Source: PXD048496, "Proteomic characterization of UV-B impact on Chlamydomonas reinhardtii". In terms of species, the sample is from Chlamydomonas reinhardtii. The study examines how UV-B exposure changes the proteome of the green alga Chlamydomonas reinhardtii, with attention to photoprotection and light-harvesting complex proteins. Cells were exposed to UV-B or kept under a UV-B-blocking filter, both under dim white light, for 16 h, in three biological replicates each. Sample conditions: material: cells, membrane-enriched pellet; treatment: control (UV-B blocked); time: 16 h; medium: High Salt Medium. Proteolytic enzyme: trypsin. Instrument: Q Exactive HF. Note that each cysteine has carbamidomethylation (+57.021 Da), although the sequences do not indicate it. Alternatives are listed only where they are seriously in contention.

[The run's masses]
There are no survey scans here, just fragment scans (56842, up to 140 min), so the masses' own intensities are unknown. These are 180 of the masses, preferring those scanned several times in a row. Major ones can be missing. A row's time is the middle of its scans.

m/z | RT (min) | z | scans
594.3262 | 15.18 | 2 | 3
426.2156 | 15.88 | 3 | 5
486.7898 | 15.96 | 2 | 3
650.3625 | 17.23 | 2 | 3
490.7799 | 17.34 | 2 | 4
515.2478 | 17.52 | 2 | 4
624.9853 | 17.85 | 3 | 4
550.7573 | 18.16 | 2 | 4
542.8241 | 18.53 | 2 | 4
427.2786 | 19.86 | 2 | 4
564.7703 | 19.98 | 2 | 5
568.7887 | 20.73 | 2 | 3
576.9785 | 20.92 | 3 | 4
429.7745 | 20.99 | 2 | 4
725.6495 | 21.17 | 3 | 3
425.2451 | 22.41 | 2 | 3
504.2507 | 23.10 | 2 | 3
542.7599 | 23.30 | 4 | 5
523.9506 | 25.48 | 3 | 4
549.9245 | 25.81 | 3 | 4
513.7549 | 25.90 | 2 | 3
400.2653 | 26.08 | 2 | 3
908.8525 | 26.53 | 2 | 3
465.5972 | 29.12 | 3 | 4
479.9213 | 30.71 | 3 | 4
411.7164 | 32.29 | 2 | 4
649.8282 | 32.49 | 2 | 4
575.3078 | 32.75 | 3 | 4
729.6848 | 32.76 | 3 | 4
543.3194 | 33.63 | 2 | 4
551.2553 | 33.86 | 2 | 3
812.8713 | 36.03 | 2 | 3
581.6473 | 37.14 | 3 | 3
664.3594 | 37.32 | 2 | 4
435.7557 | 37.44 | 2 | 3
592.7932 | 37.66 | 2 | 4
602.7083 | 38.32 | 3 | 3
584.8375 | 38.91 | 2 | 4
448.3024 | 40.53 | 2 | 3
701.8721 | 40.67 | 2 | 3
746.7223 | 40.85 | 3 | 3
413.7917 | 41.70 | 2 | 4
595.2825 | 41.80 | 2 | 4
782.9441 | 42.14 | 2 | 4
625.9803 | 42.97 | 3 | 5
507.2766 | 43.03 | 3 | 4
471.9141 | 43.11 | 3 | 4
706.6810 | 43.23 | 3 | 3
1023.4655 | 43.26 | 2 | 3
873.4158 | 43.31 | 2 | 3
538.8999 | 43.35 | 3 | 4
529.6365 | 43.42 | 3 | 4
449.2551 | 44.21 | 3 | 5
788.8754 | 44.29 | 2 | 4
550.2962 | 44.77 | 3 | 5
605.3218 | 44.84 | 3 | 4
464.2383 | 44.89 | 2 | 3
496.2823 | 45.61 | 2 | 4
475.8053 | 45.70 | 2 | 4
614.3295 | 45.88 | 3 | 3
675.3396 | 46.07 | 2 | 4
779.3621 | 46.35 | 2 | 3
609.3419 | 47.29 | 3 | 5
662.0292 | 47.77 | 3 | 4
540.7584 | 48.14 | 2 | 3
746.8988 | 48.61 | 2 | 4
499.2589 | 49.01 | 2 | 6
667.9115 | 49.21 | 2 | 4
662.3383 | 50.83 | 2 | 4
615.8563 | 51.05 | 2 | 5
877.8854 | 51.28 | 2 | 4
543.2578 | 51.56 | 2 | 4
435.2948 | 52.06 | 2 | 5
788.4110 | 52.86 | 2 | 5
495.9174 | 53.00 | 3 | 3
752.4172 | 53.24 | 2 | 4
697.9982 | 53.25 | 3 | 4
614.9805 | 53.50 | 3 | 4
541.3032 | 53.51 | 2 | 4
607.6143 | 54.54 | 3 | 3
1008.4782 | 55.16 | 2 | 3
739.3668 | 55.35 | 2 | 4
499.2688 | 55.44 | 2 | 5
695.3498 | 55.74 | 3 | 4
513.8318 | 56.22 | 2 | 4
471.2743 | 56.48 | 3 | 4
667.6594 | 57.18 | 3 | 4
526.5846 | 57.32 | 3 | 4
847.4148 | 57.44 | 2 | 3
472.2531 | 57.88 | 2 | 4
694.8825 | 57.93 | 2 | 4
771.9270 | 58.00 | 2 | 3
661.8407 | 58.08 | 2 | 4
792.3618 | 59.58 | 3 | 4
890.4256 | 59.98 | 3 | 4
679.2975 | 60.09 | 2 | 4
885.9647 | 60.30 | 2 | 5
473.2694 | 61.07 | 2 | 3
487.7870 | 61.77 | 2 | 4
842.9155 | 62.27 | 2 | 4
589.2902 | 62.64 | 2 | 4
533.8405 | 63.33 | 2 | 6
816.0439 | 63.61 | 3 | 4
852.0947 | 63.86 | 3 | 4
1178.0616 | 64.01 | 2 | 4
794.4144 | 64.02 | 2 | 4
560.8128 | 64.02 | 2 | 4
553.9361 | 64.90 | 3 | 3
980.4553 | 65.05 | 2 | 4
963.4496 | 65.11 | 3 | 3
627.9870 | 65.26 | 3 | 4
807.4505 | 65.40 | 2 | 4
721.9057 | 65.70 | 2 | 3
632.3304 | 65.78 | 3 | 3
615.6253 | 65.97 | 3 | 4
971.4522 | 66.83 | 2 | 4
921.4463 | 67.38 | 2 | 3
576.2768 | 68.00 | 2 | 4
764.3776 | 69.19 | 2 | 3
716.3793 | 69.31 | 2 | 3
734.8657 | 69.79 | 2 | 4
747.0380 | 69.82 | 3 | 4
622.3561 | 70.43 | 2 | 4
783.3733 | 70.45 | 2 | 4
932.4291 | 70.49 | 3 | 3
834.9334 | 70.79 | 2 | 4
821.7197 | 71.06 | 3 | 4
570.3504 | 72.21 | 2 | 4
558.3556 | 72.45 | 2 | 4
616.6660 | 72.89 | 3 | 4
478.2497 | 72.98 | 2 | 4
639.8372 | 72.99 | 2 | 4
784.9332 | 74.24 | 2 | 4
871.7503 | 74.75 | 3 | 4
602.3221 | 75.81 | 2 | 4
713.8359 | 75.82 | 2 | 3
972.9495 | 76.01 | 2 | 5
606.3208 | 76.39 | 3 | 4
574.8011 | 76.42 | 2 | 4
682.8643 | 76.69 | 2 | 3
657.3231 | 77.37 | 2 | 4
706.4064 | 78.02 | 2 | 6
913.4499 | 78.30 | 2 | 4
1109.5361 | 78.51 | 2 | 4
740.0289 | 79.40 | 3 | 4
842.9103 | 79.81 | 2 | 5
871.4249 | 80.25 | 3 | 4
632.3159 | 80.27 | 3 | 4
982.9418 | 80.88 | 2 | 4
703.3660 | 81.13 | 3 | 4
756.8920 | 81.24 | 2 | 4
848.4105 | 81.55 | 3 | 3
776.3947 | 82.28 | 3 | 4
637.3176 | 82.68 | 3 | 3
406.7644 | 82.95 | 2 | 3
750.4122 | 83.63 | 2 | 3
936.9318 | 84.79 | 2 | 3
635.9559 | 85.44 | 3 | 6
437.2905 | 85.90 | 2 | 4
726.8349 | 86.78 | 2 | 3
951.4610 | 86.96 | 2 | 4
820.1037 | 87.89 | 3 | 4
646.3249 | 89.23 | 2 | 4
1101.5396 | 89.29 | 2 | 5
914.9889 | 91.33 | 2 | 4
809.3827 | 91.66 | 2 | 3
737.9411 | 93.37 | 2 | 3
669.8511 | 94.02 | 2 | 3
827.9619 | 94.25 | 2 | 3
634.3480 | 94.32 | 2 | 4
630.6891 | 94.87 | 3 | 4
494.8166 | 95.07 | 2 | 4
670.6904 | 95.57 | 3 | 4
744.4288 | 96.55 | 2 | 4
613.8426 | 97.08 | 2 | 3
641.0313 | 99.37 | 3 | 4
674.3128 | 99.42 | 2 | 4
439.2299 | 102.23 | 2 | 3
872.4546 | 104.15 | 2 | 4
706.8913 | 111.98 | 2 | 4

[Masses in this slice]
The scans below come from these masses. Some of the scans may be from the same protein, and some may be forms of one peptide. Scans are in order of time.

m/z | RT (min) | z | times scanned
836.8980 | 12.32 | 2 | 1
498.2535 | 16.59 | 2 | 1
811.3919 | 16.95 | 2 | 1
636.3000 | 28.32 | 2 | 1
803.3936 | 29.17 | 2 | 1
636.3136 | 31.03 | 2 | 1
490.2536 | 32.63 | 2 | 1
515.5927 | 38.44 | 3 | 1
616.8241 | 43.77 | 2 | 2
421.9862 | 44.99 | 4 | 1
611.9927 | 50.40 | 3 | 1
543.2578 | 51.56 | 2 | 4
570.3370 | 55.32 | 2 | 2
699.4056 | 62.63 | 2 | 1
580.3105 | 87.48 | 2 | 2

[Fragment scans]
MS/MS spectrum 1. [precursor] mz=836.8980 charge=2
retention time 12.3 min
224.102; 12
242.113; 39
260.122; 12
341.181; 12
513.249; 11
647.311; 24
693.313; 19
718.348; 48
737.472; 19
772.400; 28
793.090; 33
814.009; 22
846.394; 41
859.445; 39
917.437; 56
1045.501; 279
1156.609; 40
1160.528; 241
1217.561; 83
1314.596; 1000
Shortlist:
- ASTVPGN[Deamidated]GAAQAANAESR, 99%
Protein: SH2 domain-containing protein (CHLRE_12g489150v5, A0A2K3D274)
Peaks accounted for: b3-H2O+ = 242.113, b3+ = 260.122, b4-H2O+ = 341.181, y6+ = 647.311, y7+ = 718.348, y8+ = 846.394, y9+ = 917.437, y11+ = 1045.501, y12+ = 1160.528, y13+ = 1217.561, y14+ = 1314.596

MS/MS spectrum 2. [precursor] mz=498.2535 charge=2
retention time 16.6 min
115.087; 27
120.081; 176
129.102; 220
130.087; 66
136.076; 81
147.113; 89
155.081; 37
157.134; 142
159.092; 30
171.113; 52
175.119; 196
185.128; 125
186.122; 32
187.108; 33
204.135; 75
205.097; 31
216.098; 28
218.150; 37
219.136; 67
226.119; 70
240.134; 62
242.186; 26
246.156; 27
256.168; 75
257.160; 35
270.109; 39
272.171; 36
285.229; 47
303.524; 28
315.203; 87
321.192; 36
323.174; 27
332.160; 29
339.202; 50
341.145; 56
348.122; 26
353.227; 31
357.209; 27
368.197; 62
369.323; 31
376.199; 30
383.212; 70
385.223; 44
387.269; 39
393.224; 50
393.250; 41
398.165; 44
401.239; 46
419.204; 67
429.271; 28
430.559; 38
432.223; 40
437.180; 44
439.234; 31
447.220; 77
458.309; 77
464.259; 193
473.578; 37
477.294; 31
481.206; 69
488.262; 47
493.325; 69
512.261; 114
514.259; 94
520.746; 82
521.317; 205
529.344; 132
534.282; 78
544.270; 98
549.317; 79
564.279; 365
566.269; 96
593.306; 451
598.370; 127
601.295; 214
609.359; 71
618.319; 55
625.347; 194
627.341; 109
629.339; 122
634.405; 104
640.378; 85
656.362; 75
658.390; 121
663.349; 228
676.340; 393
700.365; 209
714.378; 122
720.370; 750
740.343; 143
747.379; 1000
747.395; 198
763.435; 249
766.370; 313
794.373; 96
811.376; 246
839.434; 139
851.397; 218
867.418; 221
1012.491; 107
Shortlist:
- ALAM[Oxidation]EAFAR, 99%
Protein: CCT-beta (CHLRE_09g416750v5, A0A2K3DG23)
Peaks accounted for: F immonium = 120.081, a2+ = 157.134, y1+ = 175.119, b2+ = 185.128, y2+ = 246.156, b3+ = 256.168, b4-CH4SO+ = 339.202, y3-NH3+ = 376.199, y3+ = 393.224, y4+ = 464.259, y5+ = 593.306, y6-CH4SO+ = 676.340, y6+ = 740.343, y7-CH4SO+ = 747.379, y7+ = 811.376

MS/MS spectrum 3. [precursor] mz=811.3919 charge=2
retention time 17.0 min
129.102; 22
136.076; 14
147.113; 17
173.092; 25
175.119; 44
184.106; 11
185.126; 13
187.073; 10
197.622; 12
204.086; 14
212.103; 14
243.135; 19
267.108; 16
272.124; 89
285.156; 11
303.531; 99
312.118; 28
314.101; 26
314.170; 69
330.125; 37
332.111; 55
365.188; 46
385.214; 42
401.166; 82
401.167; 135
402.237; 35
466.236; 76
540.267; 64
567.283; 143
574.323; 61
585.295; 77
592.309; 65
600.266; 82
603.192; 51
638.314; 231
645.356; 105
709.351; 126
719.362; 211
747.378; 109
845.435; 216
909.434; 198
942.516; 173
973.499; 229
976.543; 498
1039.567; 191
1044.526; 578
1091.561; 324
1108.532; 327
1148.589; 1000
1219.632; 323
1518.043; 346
Shortlist:
- AEAELAQAEAATTAM[Oxidation]K, 99%
Protein: valine--tRNA ligase (CHLRE_12g537100v5, A0A2K3D577)
Peaks accounted for: y1-H2O+ = 129.102, y1+ = 147.113, a2+ = 173.092, b3+ = 272.124, int AEL = 314.170, y3+ = 365.188, b4+ = 401.167, y4-CH4SO+ = 402.237, y4+ = 466.236, y5+ = 567.283, y6-CH4SO+ = 574.323, b6+ = 585.295, y6+ = 638.314, y7-CH4SO+ = 645.356, y7+ = 709.351, y9-CH4SO+ = 845.435, y9+ = 909.434, y10-CH4SO+ = 973.499, y11-CH4SO+ = 1044.526, y11+ = 1108.532

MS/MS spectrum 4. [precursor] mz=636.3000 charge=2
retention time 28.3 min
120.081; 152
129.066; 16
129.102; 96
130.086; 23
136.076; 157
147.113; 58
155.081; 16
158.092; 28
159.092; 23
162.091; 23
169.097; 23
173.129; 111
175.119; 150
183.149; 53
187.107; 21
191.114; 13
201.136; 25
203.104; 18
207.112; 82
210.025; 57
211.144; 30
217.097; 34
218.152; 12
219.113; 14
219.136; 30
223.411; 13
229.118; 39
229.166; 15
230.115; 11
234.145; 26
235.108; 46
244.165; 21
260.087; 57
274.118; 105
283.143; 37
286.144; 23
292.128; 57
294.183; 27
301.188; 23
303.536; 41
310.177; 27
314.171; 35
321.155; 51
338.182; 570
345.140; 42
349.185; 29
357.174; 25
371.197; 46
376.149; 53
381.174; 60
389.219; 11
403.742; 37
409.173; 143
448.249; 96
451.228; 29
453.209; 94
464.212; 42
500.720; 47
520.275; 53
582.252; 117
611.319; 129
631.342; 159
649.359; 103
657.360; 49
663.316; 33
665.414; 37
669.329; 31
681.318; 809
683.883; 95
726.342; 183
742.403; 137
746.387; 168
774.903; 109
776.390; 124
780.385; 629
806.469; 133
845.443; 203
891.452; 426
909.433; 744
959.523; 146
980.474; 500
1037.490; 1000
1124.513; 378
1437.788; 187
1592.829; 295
Shortlist:
- FSGAEVVEDYR, 99%
Protein: Ubiquitin carboxyl-terminal hydrolase (CHLRE_02g080350v5, A0A2K3E0J5)
Peaks accounted for: F immonium = 120.081, int GA = 129.066, Y immonium = 136.076, y1-NH3+ = 158.092, y1+ = 175.119, a2+ = 207.112, b2-H2O+ = 217.097, int EV = 229.118, b2+ = 235.108, b3-H2O+ = 274.118, b3+ = 292.128, y2-NH3+ = 321.155, y2+ = 338.182, int SGAE = 345.140, int GAEV = 357.174, y3+ = 453.209, y4+ = 582.252, y5-H2O+ = 663.316, y5+ = 681.318, y6+ = 780.385, y7+ = 909.433, y8+ = 980.474, y9+ = 1037.490, y10+ = 1124.513

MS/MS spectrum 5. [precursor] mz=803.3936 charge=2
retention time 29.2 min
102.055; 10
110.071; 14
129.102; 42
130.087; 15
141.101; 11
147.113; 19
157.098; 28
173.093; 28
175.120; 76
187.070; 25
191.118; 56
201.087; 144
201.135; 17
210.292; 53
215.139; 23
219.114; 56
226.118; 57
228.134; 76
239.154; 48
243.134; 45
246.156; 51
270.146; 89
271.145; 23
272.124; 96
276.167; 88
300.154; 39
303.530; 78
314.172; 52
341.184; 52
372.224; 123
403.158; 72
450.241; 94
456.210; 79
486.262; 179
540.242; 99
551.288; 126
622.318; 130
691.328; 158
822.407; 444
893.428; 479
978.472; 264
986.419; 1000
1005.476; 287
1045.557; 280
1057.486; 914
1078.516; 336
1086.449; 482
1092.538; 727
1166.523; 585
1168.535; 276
Compared with scan 3, this peptide measures about 16.00 Da lighter. Shared peaks include scan 3's b3+ and y1+. Moved by the same mass: scan 3's y4+ to 450.241, y5+ to 551.288, y6+ to 622.318, y9+ to 893.428, y11+ to 1092.538.
Shortlist:
- AEAELAQAEAATTAMK, 99%
Protein: valine--tRNA ligase (CHLRE_12g537100v5, A0A2K3D577)
Peaks accounted for: E immonium = 102.055, y1-H2O+ = 129.102, y1-NH3+ = 130.087, y1+ = 147.113, a2+ = 173.093, b2+ = 201.087, b3+ = 272.124, int AEL = 314.172, y4+ = 450.241, y5+ = 551.288, y6+ = 622.318, y8+ = 822.407, y9+ = 893.428, y11+ = 1092.538

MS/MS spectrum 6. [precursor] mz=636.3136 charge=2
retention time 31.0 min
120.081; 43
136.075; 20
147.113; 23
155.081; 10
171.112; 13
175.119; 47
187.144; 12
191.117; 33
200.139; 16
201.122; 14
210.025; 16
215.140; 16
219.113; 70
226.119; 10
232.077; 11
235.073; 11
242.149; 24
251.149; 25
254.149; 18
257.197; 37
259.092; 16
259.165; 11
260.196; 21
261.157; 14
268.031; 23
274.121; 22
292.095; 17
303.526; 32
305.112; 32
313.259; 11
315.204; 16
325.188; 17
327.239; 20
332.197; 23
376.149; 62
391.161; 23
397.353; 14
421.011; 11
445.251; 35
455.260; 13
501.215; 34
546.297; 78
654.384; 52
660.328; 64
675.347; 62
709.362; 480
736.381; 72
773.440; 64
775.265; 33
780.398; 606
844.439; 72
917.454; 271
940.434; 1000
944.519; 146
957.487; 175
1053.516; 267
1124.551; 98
Shortlist:
- FALCAYTAQAR, 99%
Protein: valine--tRNA ligase (CHLRE_12g537100v5, A0A2K3D577)
Peaks accounted for: F immonium = 120.081, Y immonium = 136.075, y1+ = 175.119, a2+ = 191.117, b2+ = 219.113, int CA = 232.077, int LC = 274.121, b3+ = 332.197, y4+ = 445.251, y5+ = 546.297, y6+ = 709.362, y7+ = 780.398, y8+ = 940.434, y9+ = 1053.516, y10+ = 1124.551

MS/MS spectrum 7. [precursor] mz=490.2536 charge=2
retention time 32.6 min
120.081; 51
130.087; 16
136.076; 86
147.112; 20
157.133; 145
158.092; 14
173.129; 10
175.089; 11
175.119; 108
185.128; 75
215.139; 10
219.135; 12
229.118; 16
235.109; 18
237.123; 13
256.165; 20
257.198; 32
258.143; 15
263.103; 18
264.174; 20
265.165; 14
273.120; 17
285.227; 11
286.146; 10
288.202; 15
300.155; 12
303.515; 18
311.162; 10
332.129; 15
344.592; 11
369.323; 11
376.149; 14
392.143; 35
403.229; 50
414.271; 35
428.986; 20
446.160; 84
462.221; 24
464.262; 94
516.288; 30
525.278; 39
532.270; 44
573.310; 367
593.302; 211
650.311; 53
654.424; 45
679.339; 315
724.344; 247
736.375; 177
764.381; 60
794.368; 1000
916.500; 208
Relative to scan 2, this peptide measures about 16.00 Da lighter. Recurring here: scan 2's b2+, b3+, y1+, y4+ and y5+. Shifted by that mass: that scan's y6+ to 724.344.
Shortlist:
- ALAMEAFAR, 85%
Protein: CCT-beta (CHLRE_09g416750v5, A0A2K3DG23)
Peaks accounted for: F immonium = 120.081, a2+ = 157.133, y1-NH3+ = 158.092, y1+ = 175.119, b2+ = 185.128, b3+ = 256.165, int AME = 332.129, y4+ = 464.262, y5+ = 593.302, y6+ = 724.344

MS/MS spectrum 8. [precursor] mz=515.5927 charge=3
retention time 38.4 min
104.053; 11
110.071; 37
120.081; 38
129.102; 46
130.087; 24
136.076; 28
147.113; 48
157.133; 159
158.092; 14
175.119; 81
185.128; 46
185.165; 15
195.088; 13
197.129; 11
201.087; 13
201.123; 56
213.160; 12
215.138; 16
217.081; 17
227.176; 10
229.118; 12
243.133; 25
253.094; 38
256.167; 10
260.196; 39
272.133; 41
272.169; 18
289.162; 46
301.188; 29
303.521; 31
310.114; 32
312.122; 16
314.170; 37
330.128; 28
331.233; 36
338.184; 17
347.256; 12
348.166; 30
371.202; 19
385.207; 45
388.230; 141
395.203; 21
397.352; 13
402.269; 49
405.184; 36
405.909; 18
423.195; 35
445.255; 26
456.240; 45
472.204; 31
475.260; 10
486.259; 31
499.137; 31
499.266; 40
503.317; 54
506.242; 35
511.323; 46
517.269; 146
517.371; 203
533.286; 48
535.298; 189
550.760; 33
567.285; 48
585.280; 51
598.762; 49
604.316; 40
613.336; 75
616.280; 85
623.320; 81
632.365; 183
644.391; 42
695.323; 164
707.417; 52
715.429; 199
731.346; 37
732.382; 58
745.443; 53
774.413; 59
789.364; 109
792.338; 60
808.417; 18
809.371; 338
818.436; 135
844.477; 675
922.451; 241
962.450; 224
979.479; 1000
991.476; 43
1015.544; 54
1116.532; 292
Shortlist:
- SIIDHGINCFVNR, 99%
Protein: CCT-beta (CHLRE_09g416750v5, A0A2K3DG23)
Peaks accounted for: H immonium = 110.071, F immonium = 120.081, y1-NH3+ = 158.092, y1+ = 175.119, int HG = 195.088, b2+ = 201.123, int II = 227.176, int ID = 229.118, int DH = 253.094, y2-NH3+ = 272.133, y2+ = 289.162, int DHG = 310.114, y5++ = 348.166, y3-NH3+ = 371.202, y3+ = 388.230, y6++ = 405.184, int IDHG = 423.195, y4+ = 535.298, y10++ = 616.280, b6+ = 623.320, y5+ = 695.323, y6-NH3+ = 792.338, y6+ = 809.371, y7+ = 922.451, y8-NH3+ = 962.450, y8+ = 979.479, y9+ = 1116.532

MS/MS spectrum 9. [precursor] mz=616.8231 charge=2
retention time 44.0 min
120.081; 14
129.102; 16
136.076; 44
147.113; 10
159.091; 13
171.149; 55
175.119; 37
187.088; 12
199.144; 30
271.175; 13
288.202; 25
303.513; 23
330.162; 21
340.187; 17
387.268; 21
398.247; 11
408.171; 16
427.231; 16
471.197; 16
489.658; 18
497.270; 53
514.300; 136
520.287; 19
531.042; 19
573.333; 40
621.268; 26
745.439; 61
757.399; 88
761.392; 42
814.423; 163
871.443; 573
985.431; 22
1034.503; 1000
Shortlist:
- VVYGGGWPEIR, 99%
Protein: CCT-beta (CHLRE_09g416750v5, A0A2K3DG23)
Peaks accounted for: Y immonium = 136.076, W immonium = 159.091, a2+ = 171.149, y1+ = 175.119, b2+ = 199.144, y2-NH3+ = 271.175, y2+ = 288.202, int PEI = 340.187, y4-NH3+ = 497.270, y4+ = 514.300, y6+ = 757.399, y7+ = 814.423, y8+ = 871.443, y9+ = 1034.503

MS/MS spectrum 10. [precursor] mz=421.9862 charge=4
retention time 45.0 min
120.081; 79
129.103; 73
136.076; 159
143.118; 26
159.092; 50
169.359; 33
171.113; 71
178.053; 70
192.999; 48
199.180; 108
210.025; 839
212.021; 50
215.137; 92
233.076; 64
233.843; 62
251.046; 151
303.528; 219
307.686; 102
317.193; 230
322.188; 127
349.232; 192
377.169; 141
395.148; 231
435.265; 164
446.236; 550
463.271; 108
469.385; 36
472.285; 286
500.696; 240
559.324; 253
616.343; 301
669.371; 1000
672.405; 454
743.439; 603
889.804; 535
Shortlist:
- KKADAEEVAALIEAAR, 90%
Protein: valine--tRNA ligase (CHLRE_12g537100v5, A0A2K3D577)
Peaks accounted for: b2++ = 129.103, y3+ = 317.193, y4+ = 446.236, y5+ = 559.324, y6+ = 672.405, y7+ = 743.439

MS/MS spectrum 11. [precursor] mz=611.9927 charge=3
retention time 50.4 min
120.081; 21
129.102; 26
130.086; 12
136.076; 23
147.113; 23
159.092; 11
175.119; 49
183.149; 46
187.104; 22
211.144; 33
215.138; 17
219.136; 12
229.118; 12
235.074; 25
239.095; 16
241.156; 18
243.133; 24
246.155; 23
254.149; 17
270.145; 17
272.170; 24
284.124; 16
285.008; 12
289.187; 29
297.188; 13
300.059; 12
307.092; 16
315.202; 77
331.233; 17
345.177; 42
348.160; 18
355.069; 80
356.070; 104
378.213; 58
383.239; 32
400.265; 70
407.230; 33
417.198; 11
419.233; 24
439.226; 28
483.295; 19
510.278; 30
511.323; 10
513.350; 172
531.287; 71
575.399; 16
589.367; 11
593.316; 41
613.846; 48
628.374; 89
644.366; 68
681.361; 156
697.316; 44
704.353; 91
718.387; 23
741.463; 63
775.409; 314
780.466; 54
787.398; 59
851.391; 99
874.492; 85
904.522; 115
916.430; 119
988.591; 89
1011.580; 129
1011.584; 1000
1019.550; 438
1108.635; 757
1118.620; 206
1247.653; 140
Shortlist:
- TAVSDIEVDYIDIPKR, 99%
Protein: valine--tRNA ligase (CHLRE_12g537100v5, A0A2K3D577)
Peaks accounted for: Y immonium = 136.076, y1+ = 175.119, b3-H2O+ = 254.149, y3-NH3+ = 383.239, y3+ = 400.265, y8++ = 510.278, y4+ = 513.350, y5+ = 628.374, y6+ = 741.463, y7+ = 904.522, y8+ = 1019.550, y9+ = 1118.620, y10+ = 1247.653

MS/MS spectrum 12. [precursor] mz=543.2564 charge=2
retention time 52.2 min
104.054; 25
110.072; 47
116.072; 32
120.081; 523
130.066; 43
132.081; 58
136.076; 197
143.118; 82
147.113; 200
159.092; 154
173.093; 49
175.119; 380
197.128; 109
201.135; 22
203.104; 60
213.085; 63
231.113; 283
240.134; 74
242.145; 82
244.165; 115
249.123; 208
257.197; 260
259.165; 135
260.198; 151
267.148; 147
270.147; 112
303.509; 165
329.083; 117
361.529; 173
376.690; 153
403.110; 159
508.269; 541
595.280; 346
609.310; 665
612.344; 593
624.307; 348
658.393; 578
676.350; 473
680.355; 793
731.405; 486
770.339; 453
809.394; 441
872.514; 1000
Shortlist:
- EFEATWFR, 99%
Protein: valine--tRNA ligase (CHLRE_12g537100v5, A0A2K3D577)
Peaks accounted for: F immonium = 120.081, W immonium = 159.092, y1+ = 175.119, a2+ = 249.123, y3+ = 508.269, y4+ = 609.310, y5+ = 680.355, y6+ = 809.394

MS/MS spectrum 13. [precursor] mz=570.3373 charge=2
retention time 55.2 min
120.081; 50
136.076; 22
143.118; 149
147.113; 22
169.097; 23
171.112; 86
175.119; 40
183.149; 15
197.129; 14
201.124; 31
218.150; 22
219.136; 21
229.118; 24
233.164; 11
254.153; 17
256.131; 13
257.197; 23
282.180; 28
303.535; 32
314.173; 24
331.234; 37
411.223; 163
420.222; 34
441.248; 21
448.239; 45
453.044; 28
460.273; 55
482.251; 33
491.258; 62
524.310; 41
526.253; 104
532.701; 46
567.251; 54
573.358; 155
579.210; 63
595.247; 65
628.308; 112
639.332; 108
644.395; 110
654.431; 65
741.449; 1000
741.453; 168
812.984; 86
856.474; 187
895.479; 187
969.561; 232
Shortlist:
- GILDPALEIAK, 99%
Protein: valine--tRNA ligase (CHLRE_12g537100v5, A0A2K3D577)
Peaks accounted for: a2+ = 143.118, y1+ = 147.113, int PA = 169.097, b2+ = 171.112, y2-NH3+ = 201.124, y2+ = 218.150, int LD = 229.118, int PAL = 282.180, int ALE = 314.173, y3+ = 331.234, int PALE = 411.223, y8-NH3++ = 420.222, y4+ = 460.273, int PALEI = 524.310, y5+ = 573.358, y6+ = 644.395, y7+ = 741.449, y8+ = 856.474, y9+ = 969.561

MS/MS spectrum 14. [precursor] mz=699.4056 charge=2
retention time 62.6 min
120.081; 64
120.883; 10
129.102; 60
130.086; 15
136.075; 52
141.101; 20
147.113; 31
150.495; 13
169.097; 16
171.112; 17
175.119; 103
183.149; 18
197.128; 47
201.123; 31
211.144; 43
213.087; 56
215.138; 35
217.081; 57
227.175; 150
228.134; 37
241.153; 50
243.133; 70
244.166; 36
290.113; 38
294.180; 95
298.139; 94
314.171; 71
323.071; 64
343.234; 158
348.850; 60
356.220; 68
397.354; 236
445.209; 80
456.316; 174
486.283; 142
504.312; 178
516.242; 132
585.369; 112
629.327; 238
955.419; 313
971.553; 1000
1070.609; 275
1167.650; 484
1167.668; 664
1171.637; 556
Shortlist:
- IIEAPAEFALPVK, 99%
Protein: SH2 domain-containing protein (CHLRE_12g489150v5, A0A2K3D274)
Peaks accounted for: F immonium = 120.081, y1-H2O+ = 129.102, y1-NH3+ = 130.086, y1+ = 147.113, b2+ = 227.175, int EAP = 298.139, int IEA = 314.171, y3+ = 343.234, b3+ = 356.220, int PAEF = 445.209, y4+ = 456.316, y9++ = 486.283, int PAEFA = 516.242, int PAEFAL = 629.327, y9+ = 971.553, y11+ = 1171.637

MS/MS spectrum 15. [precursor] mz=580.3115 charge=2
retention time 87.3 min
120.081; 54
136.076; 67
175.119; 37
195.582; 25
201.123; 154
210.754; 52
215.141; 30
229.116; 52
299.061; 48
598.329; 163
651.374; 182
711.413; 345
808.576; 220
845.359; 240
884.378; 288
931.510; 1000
Shortlist:
- DLGYLYLFR, 99%
Protein: Ubiquitin carboxyl-terminal hydrolase (CHLRE_02g080350v5, A0A2K3E0J5)
Peaks accounted for: F immonium = 120.081, Y immonium = 136.076, y1+ = 175.119, a2+ = 201.123, b2+ = 229.116, y4+ = 598.329, y5+ = 711.413

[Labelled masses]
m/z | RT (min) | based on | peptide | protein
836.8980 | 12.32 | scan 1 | ASTVPGN[Deamidated]GAAQAANAESR | SH2 domain-containing protein (A0A2K3D274)
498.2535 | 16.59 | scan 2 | ALAM[Oxidation]EAFAR | CCT-beta (A0A2K3DG23)
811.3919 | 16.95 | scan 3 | AEAELAQAEAATTAM[Oxidation]K | valine--tRNA ligase (A0A2K3D577)
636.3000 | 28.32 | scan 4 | FSGAEVVEDYR | Ubiquitin carboxyl-terminal hydrolase (A0A2K3E0J5)
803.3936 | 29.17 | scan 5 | AEAELAQAEAATTAMK | valine--tRNA ligase (A0A2K3D577)
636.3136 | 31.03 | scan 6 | FALCAYTAQAR | valine--tRNA ligase (A0A2K3D577)
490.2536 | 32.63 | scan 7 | ALAMEAFAR | CCT-beta (A0A2K3DG23)
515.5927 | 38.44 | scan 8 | SIIDHGINCFVNR | CCT-beta (A0A2K3DG23)
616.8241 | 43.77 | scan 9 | VVYGGGWPEIR | CCT-beta (A0A2K3DG23)
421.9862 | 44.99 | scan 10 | KKADAEEVAALIEAAR | valine--tRNA ligase (A0A2K3D577)
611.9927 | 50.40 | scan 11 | TAVSDIEVDYIDIPKR | valine--tRNA ligase (A0A2K3D577)
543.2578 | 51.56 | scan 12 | EFEATWFR | valine--tRNA ligase (A0A2K3D577)
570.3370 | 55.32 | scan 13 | GILDPALEIAK | valine--tRNA ligase (A0A2K3D577)
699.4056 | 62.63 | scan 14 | IIEAPAEFALPVK | SH2 domain-containing protein (A0A2K3D274)
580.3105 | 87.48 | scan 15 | DLGYLYLFR | Ubiquitin carboxyl-terminal hydrolase (A0A2K3E0J5)

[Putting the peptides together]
- Scans 1 and 14: 2 peptides of SH2 domain-containing protein (CHLRE_12g489150v5, A0A2K3D274). These scans cover residues 80-92 and 360-377 of its 919 residues.
- Scans 2, 7, 8 and 9: 3 peptides of CCT-beta (CHLRE_09g416750v5, A0A2K3DG23). These scans cover residues 277-289, 402-412 and 429-437 of its 526 residues.
- Scans 3, 5, 6, 10, 11, 12 and 13: 6 peptides of valine--tRNA ligase (CHLRE_12g537100v5, A0A2K3D577). These scans cover residues 296-311, 505-520, 725-732, 950-960, 1226-1236 and 1278-1293 of its 1299 residues.
- Scans 4 and 15: 2 peptides of Ubiquitin carboxyl-terminal hydrolase (CHLRE_02g080350v5, A0A2K3E0J5). These scans cover residues 611-621 and 931-939 of its 945 residues.